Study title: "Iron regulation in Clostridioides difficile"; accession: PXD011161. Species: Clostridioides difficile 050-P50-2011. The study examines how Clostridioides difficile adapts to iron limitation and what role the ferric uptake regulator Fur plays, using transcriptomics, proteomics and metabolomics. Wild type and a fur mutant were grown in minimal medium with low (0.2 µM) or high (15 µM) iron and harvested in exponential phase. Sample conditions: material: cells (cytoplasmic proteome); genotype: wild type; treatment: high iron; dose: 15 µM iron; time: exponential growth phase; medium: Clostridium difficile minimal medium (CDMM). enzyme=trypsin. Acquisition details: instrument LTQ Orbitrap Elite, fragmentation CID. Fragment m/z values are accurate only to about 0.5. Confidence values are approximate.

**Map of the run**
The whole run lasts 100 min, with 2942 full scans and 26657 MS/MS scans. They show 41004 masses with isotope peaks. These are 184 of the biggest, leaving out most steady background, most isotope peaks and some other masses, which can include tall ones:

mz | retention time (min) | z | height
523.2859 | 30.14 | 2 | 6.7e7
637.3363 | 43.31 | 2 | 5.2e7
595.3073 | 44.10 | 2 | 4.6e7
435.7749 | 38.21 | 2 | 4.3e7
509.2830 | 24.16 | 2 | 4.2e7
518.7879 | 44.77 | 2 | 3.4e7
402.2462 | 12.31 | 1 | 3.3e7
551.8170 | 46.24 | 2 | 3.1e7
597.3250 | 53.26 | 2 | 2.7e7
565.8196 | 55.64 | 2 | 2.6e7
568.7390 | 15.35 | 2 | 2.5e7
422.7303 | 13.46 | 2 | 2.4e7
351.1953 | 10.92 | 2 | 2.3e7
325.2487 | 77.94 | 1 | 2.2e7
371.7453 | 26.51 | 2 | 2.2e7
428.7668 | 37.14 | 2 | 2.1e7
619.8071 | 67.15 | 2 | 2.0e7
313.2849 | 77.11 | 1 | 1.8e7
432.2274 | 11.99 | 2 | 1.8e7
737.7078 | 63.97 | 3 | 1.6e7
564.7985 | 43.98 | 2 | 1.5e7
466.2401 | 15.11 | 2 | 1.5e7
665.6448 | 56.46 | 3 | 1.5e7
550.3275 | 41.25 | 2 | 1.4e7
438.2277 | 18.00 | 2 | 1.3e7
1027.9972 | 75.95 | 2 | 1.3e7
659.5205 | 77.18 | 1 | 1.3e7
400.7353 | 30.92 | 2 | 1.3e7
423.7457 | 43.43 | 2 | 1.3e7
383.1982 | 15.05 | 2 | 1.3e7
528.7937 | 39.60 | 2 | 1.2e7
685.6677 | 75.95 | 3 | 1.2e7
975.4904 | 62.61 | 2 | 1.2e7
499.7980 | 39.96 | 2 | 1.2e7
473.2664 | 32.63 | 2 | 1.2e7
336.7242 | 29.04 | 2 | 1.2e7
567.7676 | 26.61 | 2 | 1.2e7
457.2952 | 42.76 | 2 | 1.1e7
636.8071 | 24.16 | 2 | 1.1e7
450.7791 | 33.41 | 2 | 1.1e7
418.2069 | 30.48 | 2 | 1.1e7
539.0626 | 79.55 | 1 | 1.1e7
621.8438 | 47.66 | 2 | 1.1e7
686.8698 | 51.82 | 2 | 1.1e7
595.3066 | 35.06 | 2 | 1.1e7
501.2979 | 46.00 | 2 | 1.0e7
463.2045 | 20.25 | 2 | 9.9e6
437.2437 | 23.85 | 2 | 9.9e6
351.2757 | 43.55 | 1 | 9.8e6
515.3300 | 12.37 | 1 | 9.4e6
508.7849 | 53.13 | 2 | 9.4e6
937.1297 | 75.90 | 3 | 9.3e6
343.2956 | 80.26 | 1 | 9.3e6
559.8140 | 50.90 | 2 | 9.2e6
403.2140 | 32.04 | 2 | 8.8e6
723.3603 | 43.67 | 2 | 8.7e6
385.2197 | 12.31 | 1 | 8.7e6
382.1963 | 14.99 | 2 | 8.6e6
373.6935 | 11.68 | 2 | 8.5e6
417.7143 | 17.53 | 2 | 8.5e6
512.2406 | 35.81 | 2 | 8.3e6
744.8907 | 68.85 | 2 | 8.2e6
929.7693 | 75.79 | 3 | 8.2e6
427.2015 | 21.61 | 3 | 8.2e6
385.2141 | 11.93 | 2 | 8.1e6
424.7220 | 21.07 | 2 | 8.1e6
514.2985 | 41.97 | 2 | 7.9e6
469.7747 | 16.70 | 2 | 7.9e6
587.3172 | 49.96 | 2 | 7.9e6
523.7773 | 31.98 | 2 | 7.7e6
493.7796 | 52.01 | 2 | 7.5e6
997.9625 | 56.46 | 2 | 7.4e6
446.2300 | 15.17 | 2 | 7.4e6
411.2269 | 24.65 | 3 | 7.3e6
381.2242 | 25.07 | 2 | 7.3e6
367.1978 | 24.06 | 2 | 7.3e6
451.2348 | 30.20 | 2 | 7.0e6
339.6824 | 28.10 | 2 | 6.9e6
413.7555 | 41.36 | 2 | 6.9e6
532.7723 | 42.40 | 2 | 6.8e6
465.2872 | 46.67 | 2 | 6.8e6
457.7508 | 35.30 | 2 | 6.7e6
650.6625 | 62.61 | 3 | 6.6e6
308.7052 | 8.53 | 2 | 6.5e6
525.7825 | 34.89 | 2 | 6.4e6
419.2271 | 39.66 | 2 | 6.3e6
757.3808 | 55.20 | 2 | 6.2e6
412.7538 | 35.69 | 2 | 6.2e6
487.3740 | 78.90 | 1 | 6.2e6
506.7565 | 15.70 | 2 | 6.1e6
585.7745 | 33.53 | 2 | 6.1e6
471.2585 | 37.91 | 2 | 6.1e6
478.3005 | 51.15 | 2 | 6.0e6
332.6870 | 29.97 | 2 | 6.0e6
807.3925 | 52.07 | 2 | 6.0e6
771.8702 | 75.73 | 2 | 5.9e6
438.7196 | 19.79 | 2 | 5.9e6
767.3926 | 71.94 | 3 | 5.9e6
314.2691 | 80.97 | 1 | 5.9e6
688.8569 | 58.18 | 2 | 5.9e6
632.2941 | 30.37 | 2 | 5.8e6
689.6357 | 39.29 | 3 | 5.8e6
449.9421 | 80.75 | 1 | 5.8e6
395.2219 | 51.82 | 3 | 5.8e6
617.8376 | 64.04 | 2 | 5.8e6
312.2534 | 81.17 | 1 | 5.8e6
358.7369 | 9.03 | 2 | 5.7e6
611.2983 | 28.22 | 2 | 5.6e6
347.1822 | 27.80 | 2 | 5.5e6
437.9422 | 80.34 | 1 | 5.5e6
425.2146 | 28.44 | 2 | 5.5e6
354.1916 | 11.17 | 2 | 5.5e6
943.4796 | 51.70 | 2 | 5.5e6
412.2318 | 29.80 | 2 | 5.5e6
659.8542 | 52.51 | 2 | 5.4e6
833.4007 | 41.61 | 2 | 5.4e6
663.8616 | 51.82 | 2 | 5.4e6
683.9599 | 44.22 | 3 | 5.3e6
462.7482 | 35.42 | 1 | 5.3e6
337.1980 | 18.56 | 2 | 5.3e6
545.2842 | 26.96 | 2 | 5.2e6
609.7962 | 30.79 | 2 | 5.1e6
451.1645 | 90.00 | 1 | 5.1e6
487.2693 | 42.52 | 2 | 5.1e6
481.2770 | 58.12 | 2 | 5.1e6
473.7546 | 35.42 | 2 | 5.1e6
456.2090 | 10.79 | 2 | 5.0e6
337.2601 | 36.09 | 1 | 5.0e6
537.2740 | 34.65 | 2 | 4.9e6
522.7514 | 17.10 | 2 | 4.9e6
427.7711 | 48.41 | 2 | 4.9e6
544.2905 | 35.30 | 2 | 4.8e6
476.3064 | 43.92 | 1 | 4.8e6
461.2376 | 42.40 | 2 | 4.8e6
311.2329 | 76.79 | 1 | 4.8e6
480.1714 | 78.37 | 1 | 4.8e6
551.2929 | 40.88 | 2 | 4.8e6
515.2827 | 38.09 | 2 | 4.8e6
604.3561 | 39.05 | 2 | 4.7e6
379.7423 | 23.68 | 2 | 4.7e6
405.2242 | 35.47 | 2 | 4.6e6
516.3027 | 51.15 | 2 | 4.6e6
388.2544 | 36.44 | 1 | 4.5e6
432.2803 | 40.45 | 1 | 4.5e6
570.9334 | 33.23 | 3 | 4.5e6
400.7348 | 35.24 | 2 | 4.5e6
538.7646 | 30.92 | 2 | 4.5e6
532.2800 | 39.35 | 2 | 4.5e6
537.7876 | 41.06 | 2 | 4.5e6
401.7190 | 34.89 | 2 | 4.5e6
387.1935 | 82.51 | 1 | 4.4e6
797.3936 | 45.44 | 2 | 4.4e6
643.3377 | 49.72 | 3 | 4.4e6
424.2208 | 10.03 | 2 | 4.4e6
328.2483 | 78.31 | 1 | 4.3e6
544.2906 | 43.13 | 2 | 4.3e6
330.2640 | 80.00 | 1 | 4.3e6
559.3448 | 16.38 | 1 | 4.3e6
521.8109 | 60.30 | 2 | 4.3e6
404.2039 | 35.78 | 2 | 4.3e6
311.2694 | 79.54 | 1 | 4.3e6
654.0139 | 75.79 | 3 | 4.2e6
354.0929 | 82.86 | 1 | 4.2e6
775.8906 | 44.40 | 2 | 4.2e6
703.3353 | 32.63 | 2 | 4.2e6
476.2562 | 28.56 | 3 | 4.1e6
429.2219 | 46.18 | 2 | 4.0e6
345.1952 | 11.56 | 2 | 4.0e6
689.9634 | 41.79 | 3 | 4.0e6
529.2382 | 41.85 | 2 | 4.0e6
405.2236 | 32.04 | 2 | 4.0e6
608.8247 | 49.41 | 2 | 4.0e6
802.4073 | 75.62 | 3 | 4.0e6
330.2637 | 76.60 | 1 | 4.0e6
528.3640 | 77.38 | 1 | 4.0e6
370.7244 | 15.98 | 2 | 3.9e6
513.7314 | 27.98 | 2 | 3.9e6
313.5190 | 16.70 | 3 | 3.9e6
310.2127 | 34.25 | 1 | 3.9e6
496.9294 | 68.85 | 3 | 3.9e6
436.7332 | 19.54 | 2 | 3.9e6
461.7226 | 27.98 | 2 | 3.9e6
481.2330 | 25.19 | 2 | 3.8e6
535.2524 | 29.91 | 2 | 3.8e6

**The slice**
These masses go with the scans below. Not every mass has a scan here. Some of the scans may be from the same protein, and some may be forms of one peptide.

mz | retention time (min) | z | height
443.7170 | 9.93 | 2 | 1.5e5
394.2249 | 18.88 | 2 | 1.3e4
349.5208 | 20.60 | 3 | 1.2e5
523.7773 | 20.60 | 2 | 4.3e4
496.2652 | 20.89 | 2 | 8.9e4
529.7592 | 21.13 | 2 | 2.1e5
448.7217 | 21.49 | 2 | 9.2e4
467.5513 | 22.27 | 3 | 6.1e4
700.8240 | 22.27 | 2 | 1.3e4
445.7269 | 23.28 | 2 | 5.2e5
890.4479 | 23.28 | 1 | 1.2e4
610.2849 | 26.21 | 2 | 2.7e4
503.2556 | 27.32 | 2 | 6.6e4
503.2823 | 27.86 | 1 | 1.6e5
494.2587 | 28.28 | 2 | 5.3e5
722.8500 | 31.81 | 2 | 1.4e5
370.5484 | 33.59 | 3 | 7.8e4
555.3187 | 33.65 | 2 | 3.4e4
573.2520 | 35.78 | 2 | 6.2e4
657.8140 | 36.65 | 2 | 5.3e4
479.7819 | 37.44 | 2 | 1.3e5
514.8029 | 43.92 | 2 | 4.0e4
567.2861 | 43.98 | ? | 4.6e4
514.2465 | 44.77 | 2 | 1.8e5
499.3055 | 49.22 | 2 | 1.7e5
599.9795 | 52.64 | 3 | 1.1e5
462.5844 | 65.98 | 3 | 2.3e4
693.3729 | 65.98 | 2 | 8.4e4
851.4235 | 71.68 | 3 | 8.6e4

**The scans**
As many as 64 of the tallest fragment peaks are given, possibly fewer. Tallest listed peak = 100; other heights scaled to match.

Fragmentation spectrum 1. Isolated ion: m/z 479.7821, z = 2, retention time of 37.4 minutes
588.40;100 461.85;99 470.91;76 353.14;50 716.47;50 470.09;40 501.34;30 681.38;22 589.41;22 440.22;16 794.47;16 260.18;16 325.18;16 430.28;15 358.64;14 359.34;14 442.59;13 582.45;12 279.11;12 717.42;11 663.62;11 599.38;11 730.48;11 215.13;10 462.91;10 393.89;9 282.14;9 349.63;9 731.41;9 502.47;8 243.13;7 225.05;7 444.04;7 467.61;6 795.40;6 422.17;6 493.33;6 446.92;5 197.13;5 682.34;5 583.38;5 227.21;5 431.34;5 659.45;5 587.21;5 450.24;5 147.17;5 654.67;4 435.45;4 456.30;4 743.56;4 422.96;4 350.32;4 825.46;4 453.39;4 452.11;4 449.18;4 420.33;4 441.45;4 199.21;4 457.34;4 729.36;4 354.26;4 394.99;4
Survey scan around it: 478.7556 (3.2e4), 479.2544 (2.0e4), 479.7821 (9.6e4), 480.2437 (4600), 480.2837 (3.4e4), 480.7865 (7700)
Sequence: EIGASAAVLK
Est. probability: 0.99
Matched peaks: y1 at 147.17, a2 at 215.13, b2-H2O at 225.05, b2 at 243.13, y2 at 260.18, b3-H2O at 282.14, b4-H2O at 353.14, b4-H2O+i at 354.26, y8²⁺ at 358.64, y3 at 359.34, y4 at 430.28, y4+i at 431.34, b5-H2O at 440.22, parent-H2O²⁺ at 470.91, y5 at 501.34, y5+i at 502.47, y6 at 588.40, y6+i at 589.41, y7 at 659.45, b8-H2O at 681.38, b8-H2O+i at 682.34, y8 at 716.47, y8+i at 717.42, b9-H2O at 794.47, b9-H2O+i at 795.40

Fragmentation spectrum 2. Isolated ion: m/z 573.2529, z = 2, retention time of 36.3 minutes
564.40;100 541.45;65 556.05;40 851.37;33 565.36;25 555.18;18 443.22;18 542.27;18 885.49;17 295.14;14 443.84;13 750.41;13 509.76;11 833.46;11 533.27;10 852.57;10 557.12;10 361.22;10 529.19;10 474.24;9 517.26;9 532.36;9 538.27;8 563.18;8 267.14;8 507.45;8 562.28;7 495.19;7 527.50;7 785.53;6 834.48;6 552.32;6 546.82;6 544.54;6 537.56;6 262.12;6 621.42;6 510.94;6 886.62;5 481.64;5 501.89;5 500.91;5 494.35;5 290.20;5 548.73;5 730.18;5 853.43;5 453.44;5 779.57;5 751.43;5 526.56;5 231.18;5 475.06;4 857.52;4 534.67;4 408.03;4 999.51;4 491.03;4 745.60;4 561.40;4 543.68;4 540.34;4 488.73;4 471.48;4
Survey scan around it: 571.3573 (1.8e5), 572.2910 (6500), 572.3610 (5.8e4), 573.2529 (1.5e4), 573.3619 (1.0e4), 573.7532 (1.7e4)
Sequence: M[+15.9949]FTEM[+15.9949]IADR
Est. probability: 0.99
Matched peaks: a2 at 267.14, y2 at 290.20, b2 at 295.14, y3 at 361.22, y4 at 474.24, parent-H2O²⁺ at 564.40, y5 at 621.42, y6 at 750.41, y6+i at 751.43, y7-H2O at 833.46, y7 at 851.37

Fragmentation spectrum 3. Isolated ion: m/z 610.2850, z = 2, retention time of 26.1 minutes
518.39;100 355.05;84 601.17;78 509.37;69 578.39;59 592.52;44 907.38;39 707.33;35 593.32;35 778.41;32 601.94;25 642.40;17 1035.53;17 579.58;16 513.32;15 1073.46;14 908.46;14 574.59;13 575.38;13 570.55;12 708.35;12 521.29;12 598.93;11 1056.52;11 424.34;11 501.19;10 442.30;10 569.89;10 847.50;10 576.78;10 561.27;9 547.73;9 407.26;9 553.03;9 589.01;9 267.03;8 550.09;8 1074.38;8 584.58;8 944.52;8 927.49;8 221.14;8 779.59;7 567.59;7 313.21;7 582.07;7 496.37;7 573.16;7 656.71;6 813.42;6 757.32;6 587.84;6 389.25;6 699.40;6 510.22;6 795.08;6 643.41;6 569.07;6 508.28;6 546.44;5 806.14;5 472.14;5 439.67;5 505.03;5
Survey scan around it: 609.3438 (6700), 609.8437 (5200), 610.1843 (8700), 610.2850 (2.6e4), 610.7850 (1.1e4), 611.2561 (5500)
Sequence: ALQEAEGNMEK
Est. probability: 0.99
Matched peaks: b3 at 313.21, y3-H2O at 389.25, y3 at 407.26, b4-H2O at 424.34, b4 at 442.30, b5-NH3 at 496.37, b5 at 513.32, y9²⁺ at 518.39, y4 at 521.29, y5-NH3 at 561.27, y5 at 578.39, y5+i at 579.58, parent-H2O²⁺ at 601.17, b6 at 642.40, b6+i at 643.41, b7 at 699.40, y6 at 707.33, y6+i at 708.35, y7 at 778.41, y7+i at 779.59, b8 at 813.42, y8 at 907.38, y8+i at 908.46, b9-NH3 at 927.49, b9 at 944.52, y9 at 1035.53, b10-NH3 at 1056.52, b10 at 1073.46, b10+i at 1074.38

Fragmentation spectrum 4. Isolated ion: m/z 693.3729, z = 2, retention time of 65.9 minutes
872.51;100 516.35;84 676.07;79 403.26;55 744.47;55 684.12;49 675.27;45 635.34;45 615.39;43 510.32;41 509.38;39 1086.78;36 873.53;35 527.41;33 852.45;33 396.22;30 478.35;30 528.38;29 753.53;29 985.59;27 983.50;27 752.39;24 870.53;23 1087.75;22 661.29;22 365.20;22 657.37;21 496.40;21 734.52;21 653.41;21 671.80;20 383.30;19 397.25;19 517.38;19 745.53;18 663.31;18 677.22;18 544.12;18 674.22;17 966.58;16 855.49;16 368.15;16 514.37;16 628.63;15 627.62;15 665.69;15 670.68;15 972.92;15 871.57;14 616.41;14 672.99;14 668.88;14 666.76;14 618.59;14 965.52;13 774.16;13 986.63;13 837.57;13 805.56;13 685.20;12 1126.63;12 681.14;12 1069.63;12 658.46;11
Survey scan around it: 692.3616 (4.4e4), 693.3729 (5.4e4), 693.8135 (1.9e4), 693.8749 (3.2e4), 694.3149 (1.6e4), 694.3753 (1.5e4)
Sequence: EGITLQEVLNNR
Est. probability: 0.99
Matched peaks: b4-H2O at 383.30, y3 at 403.26, b5-H2O at 496.40, b5 at 514.37, y4 at 516.35, y4+i at 517.38, y5 at 615.39, y5+i at 616.41, parent-H2O²⁺ at 684.12, y6 at 744.47, y6+i at 745.53, b8-H2O at 852.45, y7-NH3 at 855.49, b8 at 870.53, b8+i at 871.57, y7 at 872.51, y7+i at 873.53, b9-H2O at 965.52, b9-NH3 at 966.58, b9 at 983.50, y8 at 985.59, y8+i at 986.63, y9-NH3 or a10 at 1069.63, y9 at 1086.78, y9+i at 1087.75

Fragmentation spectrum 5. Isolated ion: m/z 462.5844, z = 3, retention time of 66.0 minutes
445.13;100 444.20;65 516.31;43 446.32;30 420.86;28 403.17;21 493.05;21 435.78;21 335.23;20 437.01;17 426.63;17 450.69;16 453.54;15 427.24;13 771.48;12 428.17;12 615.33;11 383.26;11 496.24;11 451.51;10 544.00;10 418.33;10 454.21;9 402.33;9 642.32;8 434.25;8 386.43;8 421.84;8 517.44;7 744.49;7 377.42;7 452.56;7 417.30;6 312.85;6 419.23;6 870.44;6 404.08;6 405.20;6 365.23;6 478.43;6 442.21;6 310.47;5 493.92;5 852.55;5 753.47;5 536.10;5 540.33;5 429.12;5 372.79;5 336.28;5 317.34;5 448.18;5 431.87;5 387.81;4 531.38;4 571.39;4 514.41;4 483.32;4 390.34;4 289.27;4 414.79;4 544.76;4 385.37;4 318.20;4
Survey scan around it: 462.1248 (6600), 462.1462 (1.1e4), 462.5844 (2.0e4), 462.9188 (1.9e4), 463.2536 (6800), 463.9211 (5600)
Same neutral mass as scan 4, at another charge and at about the same time. Recurring here: that scan's b5, b8, y3, y4 and y5.
Sequence: EGITLQEVLNNR
Est. probability: 0.99
Matched peaks: y6²⁺ at 372.79, b4-H2O at 383.26, y3 at 403.17, y3+i at 404.08, b8²⁺ at 435.78, b5-H2O at 496.24, b5 at 514.41, y4 at 516.31, y4+i at 517.44, y9²⁺ at 544.00, y5 at 615.33, b6 at 642.32, b7 at 771.48, b8 at 870.44

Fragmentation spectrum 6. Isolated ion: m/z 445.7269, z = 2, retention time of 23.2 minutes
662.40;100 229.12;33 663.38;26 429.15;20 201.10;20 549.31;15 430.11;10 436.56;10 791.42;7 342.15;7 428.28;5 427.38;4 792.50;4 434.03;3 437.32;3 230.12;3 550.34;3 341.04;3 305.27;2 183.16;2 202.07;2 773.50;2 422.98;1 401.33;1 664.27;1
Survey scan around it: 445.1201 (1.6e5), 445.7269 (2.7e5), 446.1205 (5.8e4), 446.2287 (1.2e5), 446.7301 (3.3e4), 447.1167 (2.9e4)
Sequence: VEIDETGK
Est. probability: 0.99
Matched peaks: a2 at 201.10, b2 at 229.12, y3 at 305.27, b3 at 342.15, parent-H2O²⁺ at 436.56, y5 at 549.31, y5+i at 550.34, y6 at 662.40, y6+i at 663.38, y7 at 791.42, y7+i at 792.50

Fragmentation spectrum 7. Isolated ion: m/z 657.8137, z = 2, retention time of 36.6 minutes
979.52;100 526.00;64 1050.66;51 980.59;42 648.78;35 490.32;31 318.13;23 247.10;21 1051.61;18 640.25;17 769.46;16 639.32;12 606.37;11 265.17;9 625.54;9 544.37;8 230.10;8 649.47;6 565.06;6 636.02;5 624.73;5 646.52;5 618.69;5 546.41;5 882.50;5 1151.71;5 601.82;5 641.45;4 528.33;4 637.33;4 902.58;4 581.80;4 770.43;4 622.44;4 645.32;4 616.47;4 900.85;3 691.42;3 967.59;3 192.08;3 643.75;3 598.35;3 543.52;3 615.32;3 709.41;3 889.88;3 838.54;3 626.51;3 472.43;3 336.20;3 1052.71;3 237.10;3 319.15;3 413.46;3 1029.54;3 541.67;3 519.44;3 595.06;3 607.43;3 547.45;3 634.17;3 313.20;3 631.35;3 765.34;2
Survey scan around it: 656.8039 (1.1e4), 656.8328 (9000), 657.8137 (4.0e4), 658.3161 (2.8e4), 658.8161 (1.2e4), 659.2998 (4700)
Sequence: YTAPIYEESNK
Est. probability: 0.99
Matched peaks: b2-H2O at 247.10, b2 at 265.17, b3-H2O at 318.13, b3 at 336.20, y8²⁺ at 490.32, y9²⁺ at 526.00, b5-H2O at 528.33, b5 at 546.41, y5 at 606.37, y5+i at 607.43, parent-H2O²⁺ at 648.78, b6-H2O at 691.42, b6 at 709.41, y6 at 769.46, y6+i at 770.43, b7 at 838.54, y7 at 882.50, b8 at 967.59, y8 at 979.52, y8+i at 980.59, y9 at 1050.66, y9+i at 1051.61

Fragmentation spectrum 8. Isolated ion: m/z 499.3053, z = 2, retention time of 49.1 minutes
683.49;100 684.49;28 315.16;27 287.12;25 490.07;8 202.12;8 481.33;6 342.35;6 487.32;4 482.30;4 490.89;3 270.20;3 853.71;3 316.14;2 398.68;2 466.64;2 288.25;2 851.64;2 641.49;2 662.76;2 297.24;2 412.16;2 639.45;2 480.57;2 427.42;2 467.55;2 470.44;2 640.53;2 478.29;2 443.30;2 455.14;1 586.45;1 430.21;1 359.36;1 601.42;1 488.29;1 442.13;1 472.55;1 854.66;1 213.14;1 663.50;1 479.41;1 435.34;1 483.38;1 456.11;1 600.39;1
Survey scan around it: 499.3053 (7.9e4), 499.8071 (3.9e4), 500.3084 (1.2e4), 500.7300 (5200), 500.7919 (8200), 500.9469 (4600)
Sequence: SGGLPVGALVK
Est. probability: 0.99
Matched peaks: b3 at 202.12, a4 at 287.12, b4 at 315.16, y5 at 487.32, y5+i at 488.29, parent-H2O²⁺ at 490.07, y7 at 683.49, y7+i at 684.49, b10 at 851.64, y9 at 853.71, y9+i at 854.66

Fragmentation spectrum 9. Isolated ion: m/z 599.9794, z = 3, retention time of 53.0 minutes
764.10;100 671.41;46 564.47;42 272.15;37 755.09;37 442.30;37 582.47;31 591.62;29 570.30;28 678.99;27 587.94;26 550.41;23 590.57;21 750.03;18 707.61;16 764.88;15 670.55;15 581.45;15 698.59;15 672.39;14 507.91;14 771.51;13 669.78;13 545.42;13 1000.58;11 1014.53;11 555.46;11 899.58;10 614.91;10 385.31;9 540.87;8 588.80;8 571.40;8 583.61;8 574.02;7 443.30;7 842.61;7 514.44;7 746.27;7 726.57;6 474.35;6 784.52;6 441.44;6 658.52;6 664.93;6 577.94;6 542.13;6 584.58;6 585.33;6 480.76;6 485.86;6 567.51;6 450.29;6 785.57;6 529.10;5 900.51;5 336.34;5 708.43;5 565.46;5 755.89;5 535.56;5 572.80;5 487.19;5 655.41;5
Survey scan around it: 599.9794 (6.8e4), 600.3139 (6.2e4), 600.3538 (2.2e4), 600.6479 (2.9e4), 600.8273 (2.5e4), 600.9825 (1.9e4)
Sequence: TFHTGGVAGADITQGLPR
Est. probability: 0.99
Matched peaks: y2 at 272.15, y6²⁺ at 336.34, y3 at 385.31, y4 at 442.30, y4+i at 443.30, y9²⁺ at 485.86, b4 at 487.19, b11²⁺ at 507.91, y10²⁺ at 514.44, y11-H2O²⁺ at 540.87, b12-H2O²⁺ at 555.46, b12²⁺ at 564.47, y5 at 570.30, y5+i at 571.40, y12-H2O²⁺ at 590.57, b13²⁺ at 614.91, y6 at 671.41, b14²⁺ at 678.99, b15²⁺ at 707.61, b16-H2O²⁺ at 755.09, b16²⁺ at 764.10, b8 at 771.51, y7 at 784.52, y8 at 899.58, y8+i at 900.51, b11 at 1014.53

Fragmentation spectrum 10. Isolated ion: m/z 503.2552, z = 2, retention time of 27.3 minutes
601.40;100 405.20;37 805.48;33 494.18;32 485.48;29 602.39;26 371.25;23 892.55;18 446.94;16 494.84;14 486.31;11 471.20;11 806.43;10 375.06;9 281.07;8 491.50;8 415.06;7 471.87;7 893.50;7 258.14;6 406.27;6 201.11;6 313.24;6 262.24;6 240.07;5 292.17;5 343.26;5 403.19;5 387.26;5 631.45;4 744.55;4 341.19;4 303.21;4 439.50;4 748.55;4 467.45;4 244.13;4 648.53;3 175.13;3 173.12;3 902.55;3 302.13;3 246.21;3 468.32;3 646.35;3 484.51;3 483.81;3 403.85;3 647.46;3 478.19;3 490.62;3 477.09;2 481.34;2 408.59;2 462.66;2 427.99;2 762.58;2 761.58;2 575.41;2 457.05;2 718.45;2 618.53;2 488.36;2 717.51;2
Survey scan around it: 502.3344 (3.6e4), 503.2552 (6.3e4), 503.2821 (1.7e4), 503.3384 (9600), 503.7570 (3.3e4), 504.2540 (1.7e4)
Sequence: ISGM[+15.9949]PEISR
Est. probability: 0.99
Matched peaks: a2 at 173.12, y1 at 175.13, b2 at 201.11, b3 at 258.14, y2 at 262.24, y6²⁺ at 375.06, b4-H2O at 387.26, b4 at 405.20, b4+i at 406.27, y8²⁺ at 446.94, parent-H2O²⁺ at 494.18, y5 at 601.40, y5+i at 602.39, b6 at 631.45, b7 at 744.55, y7 at 805.48, y7+i at 806.43, y8 at 892.55, y8+i at 893.50

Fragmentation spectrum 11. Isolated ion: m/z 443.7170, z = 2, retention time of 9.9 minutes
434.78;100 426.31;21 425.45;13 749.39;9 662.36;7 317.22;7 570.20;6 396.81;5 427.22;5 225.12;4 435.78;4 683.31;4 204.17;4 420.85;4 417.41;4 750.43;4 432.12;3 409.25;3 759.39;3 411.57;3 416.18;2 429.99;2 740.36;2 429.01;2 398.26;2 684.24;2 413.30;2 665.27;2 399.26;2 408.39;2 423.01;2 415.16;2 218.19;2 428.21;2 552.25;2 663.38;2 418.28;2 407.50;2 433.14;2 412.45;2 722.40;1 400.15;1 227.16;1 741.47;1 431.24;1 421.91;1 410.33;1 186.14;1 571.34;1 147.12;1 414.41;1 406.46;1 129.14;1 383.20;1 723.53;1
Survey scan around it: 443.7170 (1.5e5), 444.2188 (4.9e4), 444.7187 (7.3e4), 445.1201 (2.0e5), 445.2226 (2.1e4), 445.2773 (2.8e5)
Sequence: HSSEEIGK
Est. probability: 0.99
Matched peaks: y2 at 204.17, b2 at 225.12, y3 at 317.22, a4 at 413.30, parent-H2O²⁺ at 434.78, b5 at 570.20, b5+i at 571.34, y6 at 662.36, y6+i at 663.38, b6-H2O at 665.27, b6 at 683.31, b6+i at 684.24, b7 at 740.36, b7+i at 741.47, y7 at 749.39, y7+i at 750.43

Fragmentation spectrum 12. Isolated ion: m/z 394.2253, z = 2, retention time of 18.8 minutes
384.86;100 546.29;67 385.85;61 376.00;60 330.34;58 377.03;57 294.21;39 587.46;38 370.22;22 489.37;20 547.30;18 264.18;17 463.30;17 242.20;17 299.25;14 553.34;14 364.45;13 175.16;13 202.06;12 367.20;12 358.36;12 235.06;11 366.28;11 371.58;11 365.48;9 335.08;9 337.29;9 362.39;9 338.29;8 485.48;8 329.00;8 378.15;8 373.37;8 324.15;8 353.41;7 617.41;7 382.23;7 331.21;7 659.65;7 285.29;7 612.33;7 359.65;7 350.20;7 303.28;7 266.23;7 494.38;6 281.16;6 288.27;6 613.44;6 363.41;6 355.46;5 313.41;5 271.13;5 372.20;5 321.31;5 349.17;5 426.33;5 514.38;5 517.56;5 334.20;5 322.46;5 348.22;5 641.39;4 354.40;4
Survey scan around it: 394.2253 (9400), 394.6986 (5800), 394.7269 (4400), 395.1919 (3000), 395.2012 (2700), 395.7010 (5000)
Sequence: GAIGVSQR
Est. probability: 0.80
Next best: something unlisted (0.20)
Matched peaks: y1 at 175.16, b3 at 242.20, b4-H2O at 281.16, y2-H2O at 285.29, b4 at 299.25, y2 at 303.28, y6²⁺ at 330.34, y3-H2O at 372.20, parent-H2O²⁺ at 384.86, y4 at 489.37, y5 at 546.29, y5+i at 547.30, y6-H2O at 641.39

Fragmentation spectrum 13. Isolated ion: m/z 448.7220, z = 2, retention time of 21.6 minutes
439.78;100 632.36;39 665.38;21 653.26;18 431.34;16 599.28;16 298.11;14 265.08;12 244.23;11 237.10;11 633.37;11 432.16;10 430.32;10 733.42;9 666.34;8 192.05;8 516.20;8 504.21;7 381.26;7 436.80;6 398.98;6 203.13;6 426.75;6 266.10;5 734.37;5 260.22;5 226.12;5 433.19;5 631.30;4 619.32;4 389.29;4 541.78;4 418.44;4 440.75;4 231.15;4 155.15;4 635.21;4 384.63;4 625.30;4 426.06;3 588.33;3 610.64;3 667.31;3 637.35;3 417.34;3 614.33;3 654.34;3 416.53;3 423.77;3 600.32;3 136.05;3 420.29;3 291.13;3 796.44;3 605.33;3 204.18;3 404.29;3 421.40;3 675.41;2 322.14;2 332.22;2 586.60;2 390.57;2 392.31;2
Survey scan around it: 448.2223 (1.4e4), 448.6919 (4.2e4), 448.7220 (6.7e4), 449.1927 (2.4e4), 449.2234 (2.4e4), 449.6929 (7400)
Sequence: YTQDEIK
Est. probability: 0.98
Matched peaks: a2 at 237.10, y2 at 260.22, b2 at 265.08, y3 at 389.29, parent-H2O²⁺ at 439.78, y4 at 504.21, y5-H2O at 614.33, b5-H2O at 619.32, y5 at 632.36, y5+i at 633.37, b5 at 637.35, y6 at 733.42, y6+i at 734.37

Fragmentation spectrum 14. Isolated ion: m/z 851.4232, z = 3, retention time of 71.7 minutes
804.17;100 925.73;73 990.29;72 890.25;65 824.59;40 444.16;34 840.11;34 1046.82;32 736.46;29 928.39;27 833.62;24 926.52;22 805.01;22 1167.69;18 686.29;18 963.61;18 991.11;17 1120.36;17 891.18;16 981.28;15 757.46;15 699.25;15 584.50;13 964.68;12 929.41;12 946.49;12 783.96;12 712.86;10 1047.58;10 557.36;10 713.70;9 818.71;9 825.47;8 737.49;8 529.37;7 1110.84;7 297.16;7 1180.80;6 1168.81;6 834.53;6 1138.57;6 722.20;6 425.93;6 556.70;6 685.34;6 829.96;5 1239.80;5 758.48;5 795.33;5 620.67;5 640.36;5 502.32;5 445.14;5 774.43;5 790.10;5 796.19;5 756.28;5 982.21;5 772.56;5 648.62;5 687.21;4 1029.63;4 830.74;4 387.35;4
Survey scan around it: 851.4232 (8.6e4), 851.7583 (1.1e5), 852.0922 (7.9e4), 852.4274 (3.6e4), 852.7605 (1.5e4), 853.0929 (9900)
Sequence: QGQM[+15.9949]LEAGDPLTQGFINPHDIVR
Est. probability: 0.99
Matched peaks: b3-NH3 at 297.16, y3 at 387.35, y7²⁺ at 425.93, b4-NH3 at 444.16, b4-NH3+i at 445.14, y4 at 502.32, b5-NH3 at 557.36, y10²⁺ at 584.50, y11²⁺ at 648.62, b6-H2O at 685.34, b6-NH3 at 686.29, b6-NH3+i at 687.21, y12²⁺ at 699.25, b14-H2O²⁺ at 712.86, y6 at 736.46, y6+i at 737.49, b7-NH3 at 757.46, b7-NH3+i at 758.48, b7 at 774.43, y14²⁺ at 804.17, y7-NH3 at 833.62, y7-NH3+i at 834.53, y16²⁺ at 890.25, y17²⁺ at 925.73, b9-H2O at 928.39, b9-H2O+i at 929.41, b9 at 946.49, y8 at 963.61, y8+i at 964.68, y18-H2O²⁺ at 981.28, y18²⁺ at 990.29, y19²⁺ at 1046.82, y9 at 1110.84, y20²⁺ at 1120.36, b11-H2O at 1138.57, y10 at 1167.69, y10+i at 1168.81, b22-H2O²⁺ at 1180.80

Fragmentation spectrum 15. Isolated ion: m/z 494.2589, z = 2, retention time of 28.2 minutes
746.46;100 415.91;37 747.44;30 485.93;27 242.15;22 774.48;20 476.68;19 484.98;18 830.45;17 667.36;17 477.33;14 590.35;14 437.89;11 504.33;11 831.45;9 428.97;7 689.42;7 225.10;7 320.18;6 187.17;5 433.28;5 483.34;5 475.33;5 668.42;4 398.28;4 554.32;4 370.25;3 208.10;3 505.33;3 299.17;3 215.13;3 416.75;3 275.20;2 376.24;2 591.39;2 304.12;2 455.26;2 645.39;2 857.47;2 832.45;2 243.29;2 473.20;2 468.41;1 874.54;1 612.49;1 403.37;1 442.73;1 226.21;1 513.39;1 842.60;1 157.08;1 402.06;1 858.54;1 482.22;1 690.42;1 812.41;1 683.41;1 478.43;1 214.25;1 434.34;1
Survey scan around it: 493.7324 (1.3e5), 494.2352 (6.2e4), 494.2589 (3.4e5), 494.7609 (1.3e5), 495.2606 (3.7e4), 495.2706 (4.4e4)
Sequence: LQGVDVNDK
Est. probability: 0.99
Matched peaks: b2-NH3 at 225.10, b2 at 242.15, b3 at 299.17, y3 at 376.24, b4 at 398.28, y8²⁺ at 437.89, y4 at 475.33, y5 at 590.35, y5+i at 591.39, y6 at 689.42, y6+i at 690.42, y7 at 746.46, y7+i at 747.44, y8-NH3 at 857.47, y8-NH3+i at 858.54

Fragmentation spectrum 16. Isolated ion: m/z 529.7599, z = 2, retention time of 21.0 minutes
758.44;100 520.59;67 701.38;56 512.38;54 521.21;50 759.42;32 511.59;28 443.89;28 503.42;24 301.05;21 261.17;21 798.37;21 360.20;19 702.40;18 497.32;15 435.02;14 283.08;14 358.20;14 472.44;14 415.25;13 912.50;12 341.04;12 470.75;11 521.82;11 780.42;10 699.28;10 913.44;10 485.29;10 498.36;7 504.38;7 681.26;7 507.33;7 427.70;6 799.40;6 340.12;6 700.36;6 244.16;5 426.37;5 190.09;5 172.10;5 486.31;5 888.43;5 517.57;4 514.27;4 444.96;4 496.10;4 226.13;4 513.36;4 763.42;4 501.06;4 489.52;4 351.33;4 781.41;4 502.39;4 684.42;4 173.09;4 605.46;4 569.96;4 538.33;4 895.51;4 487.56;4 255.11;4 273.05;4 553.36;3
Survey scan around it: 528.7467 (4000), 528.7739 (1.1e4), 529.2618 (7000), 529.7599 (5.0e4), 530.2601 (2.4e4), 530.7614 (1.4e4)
Sequence: unassigned

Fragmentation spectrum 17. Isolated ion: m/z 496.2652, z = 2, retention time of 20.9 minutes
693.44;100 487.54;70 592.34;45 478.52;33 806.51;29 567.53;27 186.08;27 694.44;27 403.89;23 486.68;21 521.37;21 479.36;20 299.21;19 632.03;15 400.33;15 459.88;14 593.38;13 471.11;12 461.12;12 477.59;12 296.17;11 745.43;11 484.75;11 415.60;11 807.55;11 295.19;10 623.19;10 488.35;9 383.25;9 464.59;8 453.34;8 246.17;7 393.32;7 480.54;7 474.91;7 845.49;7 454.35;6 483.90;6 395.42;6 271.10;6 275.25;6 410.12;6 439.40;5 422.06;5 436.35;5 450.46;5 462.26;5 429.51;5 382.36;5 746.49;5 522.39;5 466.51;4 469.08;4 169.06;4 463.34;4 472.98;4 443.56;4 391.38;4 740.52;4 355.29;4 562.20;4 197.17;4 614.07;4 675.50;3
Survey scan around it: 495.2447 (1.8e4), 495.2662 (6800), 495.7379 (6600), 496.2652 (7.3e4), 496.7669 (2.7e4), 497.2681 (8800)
Sequence: ANITAQM[+15.9949]VK
Est. probability: 0.99
Matched peaks: b2-NH3 at 169.06, b2 at 186.08, y2 at 246.17, b3 at 299.21, b4-NH3 at 383.25, y3 at 393.32, b4 at 400.33, y7²⁺ at 403.89, b5-H2O at 453.34, parent-H2O²⁺ at 487.54, y4 at 521.37, y4+i at 522.39, y5 at 592.34, y5+i at 593.38, y6 at 693.44, y6+i at 694.44, y7 at 806.51, y7+i at 807.55, b8 at 845.49

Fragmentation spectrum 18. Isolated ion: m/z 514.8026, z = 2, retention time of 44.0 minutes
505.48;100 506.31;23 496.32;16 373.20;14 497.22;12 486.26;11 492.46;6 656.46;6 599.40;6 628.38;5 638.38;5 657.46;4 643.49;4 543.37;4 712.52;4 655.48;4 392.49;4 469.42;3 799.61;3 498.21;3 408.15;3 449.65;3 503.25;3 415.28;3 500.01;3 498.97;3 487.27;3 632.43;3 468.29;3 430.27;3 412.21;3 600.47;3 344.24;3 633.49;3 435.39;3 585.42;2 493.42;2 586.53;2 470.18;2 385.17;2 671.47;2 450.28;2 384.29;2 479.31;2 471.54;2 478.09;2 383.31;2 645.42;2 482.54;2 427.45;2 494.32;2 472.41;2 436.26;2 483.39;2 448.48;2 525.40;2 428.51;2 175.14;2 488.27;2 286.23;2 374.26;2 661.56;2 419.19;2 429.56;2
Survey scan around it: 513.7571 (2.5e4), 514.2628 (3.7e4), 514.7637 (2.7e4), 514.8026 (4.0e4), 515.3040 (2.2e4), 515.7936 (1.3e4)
Sequence: TGASILIPEK
Est. probability: 0.99
Matched peaks: y3 at 373.20, y3+i at 374.26, b5-H2O at 412.21, b5 at 430.27, y4-H2O at 468.29, y4 at 486.26, y4+i at 487.27, parent-H2O²⁺ at 505.48, b6 at 543.37, y5 at 599.40, y5+i at 600.47, b7-H2O at 638.38, b7 at 656.46, y6 at 712.52, y7 at 799.61

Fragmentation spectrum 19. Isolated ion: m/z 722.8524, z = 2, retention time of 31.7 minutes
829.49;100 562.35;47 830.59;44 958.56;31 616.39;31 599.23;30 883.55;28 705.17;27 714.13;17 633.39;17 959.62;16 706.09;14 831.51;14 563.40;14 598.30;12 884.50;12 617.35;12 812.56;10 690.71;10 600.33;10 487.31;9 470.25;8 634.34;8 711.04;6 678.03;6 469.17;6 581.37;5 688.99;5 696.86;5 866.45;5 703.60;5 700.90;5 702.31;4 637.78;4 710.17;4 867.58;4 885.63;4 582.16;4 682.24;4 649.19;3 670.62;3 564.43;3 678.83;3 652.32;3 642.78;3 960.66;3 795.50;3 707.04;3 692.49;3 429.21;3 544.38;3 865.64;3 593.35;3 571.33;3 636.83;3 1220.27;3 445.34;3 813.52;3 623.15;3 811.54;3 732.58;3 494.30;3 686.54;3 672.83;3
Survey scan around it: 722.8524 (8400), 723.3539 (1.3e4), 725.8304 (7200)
Sequence: GDSNLEPVAPGSSSK
Est. probability: 0.95
Matched peaks: b5-NH3 at 470.25, b5 at 487.31, y6-H2O at 544.38, y6 at 562.35, y6+i at 563.40, y12²⁺ at 593.35, b6-H2O at 598.30, b6-NH3 at 599.23, b6-NH3+i at 600.33, b6 at 616.39, b6+i at 617.35, y7 at 633.39, y7+i at 634.34, parent-H2O²⁺ at 714.13, y8 at 732.58, b8-NH3 at 795.50, y9-H2O at 811.54, b8 or y9-NH3 at 812.56, y9 at 829.49, y9+i at 830.59, b9-NH3 at 866.45, b9 at 883.55, b9+i at 884.50, y10 at 958.56, y10+i at 959.62

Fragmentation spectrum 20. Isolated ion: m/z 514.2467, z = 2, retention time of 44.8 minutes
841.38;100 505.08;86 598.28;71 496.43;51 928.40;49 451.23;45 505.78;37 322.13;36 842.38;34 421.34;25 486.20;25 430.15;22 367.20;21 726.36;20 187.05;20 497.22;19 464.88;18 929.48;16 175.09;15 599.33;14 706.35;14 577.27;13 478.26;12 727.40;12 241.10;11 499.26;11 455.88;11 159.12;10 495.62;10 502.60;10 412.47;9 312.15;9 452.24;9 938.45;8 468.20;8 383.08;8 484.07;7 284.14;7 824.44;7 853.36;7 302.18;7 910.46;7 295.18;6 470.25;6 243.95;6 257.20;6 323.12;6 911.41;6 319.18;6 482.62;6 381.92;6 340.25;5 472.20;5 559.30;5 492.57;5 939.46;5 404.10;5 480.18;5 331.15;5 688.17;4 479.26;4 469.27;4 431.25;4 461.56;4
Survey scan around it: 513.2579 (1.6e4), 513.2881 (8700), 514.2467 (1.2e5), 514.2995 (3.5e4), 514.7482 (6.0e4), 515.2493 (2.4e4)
Sequence: VSDQFEFR
Est. probability: 0.99
Matched peaks: a2 at 159.12, y1 at 175.09, b2 at 187.05, b3-H2O at 284.14, b3 at 302.18, y2 at 322.13, y6²⁺ at 421.34, b4 at 430.15, b4+i at 431.25, y3 at 451.23, y3+i at 452.24, y7-H2O²⁺ at 455.88, y7²⁺ at 464.88, parent-H2O²⁺ at 505.08, b5-H2O at 559.30, b5 at 577.27, y4 at 598.28, y4+i at 599.33, b6 at 706.35, y5 at 726.36, y5+i at 727.40, y6-NH3 at 824.44, y6 at 841.38, y6+i at 842.38, b7 at 853.36, y7-H2O at 910.46, y7 at 928.40, y7+i at 929.48

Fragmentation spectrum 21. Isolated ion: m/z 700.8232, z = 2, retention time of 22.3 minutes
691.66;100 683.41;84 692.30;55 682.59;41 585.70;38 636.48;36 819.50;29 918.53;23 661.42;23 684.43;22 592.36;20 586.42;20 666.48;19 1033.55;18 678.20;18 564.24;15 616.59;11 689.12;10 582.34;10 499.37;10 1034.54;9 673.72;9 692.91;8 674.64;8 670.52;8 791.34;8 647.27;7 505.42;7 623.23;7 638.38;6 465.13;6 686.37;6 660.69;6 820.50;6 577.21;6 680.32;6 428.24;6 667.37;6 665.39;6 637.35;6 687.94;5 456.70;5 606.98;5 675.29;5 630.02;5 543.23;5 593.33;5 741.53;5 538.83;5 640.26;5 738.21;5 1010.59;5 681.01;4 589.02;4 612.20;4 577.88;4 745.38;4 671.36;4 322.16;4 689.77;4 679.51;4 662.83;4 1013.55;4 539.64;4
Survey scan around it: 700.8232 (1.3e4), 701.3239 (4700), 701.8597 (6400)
Sequence: ETHDVNISNSER
Est. probability: 0.99
Matched peaks: y4 at 505.42, b5-H2O at 564.24, b5 at 582.34, y10²⁺ at 585.70, y5 at 592.36, y5+i at 593.33, y11²⁺ at 636.48, parent-H2O²⁺ at 691.66, b7-H2O at 791.34, y7 at 819.50, y7+i at 820.50, y8 at 918.53, b9 at 1010.59, y9 at 1033.55, y9+i at 1034.54

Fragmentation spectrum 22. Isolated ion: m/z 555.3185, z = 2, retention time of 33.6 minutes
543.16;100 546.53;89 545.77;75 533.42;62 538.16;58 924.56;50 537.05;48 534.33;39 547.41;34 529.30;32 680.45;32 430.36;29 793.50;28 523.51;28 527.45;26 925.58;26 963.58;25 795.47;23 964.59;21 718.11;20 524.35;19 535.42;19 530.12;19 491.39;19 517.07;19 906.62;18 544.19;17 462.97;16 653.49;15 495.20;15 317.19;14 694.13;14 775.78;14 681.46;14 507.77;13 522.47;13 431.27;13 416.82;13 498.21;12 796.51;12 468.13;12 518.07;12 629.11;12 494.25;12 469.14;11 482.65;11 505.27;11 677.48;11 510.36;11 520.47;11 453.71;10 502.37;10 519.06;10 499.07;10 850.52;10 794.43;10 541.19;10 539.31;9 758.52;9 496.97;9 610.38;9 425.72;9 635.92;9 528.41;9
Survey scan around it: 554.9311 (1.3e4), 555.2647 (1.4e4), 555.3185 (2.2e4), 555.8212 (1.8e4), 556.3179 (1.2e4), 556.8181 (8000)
Sequence: GKEDHLIGLK
Est. probability: 0.99
Matched peaks: y3 at 317.19, y4 at 430.36, y8²⁺ at 462.97, parent-H2O²⁺ at 546.53, y6 at 680.45, y6+i at 681.46, b7 at 793.50, b7+i at 794.43, y7 at 795.47, y7+i at 796.51, b8 at 850.52, y8 at 924.56, y8+i at 925.58, b9 at 963.58

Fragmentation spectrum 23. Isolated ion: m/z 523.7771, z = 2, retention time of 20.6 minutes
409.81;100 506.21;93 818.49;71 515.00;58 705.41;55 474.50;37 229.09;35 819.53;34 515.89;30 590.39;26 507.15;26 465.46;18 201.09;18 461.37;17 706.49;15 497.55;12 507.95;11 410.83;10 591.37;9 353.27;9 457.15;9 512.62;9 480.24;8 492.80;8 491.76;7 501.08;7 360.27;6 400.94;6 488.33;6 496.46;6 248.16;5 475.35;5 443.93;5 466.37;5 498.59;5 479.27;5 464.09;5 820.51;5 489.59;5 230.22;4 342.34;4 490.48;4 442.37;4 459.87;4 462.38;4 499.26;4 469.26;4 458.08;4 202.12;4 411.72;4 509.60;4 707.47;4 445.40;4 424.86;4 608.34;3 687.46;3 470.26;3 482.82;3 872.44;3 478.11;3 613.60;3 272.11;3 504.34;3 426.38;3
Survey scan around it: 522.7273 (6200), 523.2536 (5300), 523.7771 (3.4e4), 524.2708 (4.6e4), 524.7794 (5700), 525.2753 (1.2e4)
Relative to scan 6, this peptide measures about 156.10 Da heavier. The peaks in common include scan 6's b2. Shifted by that mass: scan 6's y3 to 461.37 (y4 here), y5 to 705.41 (y6 here), y6 to 818.49 (y7 here).
Sequence: VEIDETGKR
Est. probability: 0.99
Matched peaks: a2 at 201.09, b2 at 229.09, y6²⁺ at 353.27, y3 at 360.27, y7²⁺ at 409.81, b4 at 457.15, y4 at 461.37, y4+i at 462.38, y8-H2O²⁺ at 465.46, y8²⁺ at 474.50, parent-H2O²⁺ at 515.00, y5 at 590.39, y5+i at 591.37, y6 at 705.41, y6+i at 706.49, y7 at 818.49, y7+i at 819.53, b8 at 872.44

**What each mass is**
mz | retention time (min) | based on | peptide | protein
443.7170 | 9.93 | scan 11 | HSSEEIGK | buk
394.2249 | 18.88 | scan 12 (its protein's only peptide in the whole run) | GAIGVSQR (uncertain) | glyQ, if the peptide is right (rests on one peptide)
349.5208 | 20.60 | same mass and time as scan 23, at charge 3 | VEIDETGKR | rpoC
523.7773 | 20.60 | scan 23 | VEIDETGKR | rpoC
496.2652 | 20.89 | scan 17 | ANITAQM[+15.9949]VK | tsf
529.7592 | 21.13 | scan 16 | unassigned | -
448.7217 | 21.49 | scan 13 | YTQDEIK | buk
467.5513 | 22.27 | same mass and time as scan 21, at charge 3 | ETHDVNISNSER | amiC
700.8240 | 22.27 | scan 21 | ETHDVNISNSER | amiC
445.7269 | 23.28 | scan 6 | VEIDETGK | rpoC
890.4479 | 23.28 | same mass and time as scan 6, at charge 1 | VEIDETGK | rpoC
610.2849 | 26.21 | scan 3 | ALQEAEGNMEK | tsf
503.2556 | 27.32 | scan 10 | ISGM[+15.9949]PEISR | buk
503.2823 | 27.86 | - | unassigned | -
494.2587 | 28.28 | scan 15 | LQGVDVNDK | rpoC
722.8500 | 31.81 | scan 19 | GDSNLEPVAPGSSSK | amiC
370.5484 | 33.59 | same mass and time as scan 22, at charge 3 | GKEDHLIGLK | rpoC
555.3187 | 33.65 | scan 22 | GKEDHLIGLK | rpoC
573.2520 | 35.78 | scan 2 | M[+15.9949]FTEM[+15.9949]IADR | buk
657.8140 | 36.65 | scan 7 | YTAPIYEESNK | amiC
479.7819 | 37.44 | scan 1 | EIGASAAVLK | buk
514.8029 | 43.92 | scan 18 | TGASILIPEK | amiC
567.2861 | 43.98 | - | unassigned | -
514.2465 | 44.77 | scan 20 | VSDQFEFR | buk
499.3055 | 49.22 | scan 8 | SGGLPVGALVK | buk
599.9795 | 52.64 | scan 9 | TFHTGGVAGADITQGLPR | rpoC
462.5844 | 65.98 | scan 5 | EGITLQEVLNNR | tsf
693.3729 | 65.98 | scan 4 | EGITLQEVLNNR | tsf
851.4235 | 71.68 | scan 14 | QGQM[+15.9949]LEAGDPLTQGFINPHDIVR | rpoC

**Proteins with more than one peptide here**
- Scans 1, 2, 8, 10, 11, 13 and 20: 7 peptides of Probable butyrate kinase (buk, A0A031WCI2). These scans cover residues 35-42, 46-53, 144-152, 218-228, 235-241, 287-296 and 313-321 of its 359 residues.
- Scans 3, 4, 5 and 17: 3 peptides of Elongation factor Ts (tsf, Q185S9). These scans cover residues 2-10, 26-36 and 120-131 of its 303 residues.
- Scans 6, 9, 14, 15, 22 and 23: 6 peptides of DNA-directed RNA polymerase subunit beta' (rpoC, Q18CF3). These scans cover residues 910-927, 950-958, 985-1007, 1028-1036 and 1124-1133 of its 1161 residues.
- Scans 7, 18, 19 and 21: 4 peptides of N-acetylmuramoyl-L-alanine amidase (amiC, A0AB74R611). These scans cover residues 102-116, 160-171, 197-206 and 210-220 of its 294 residues.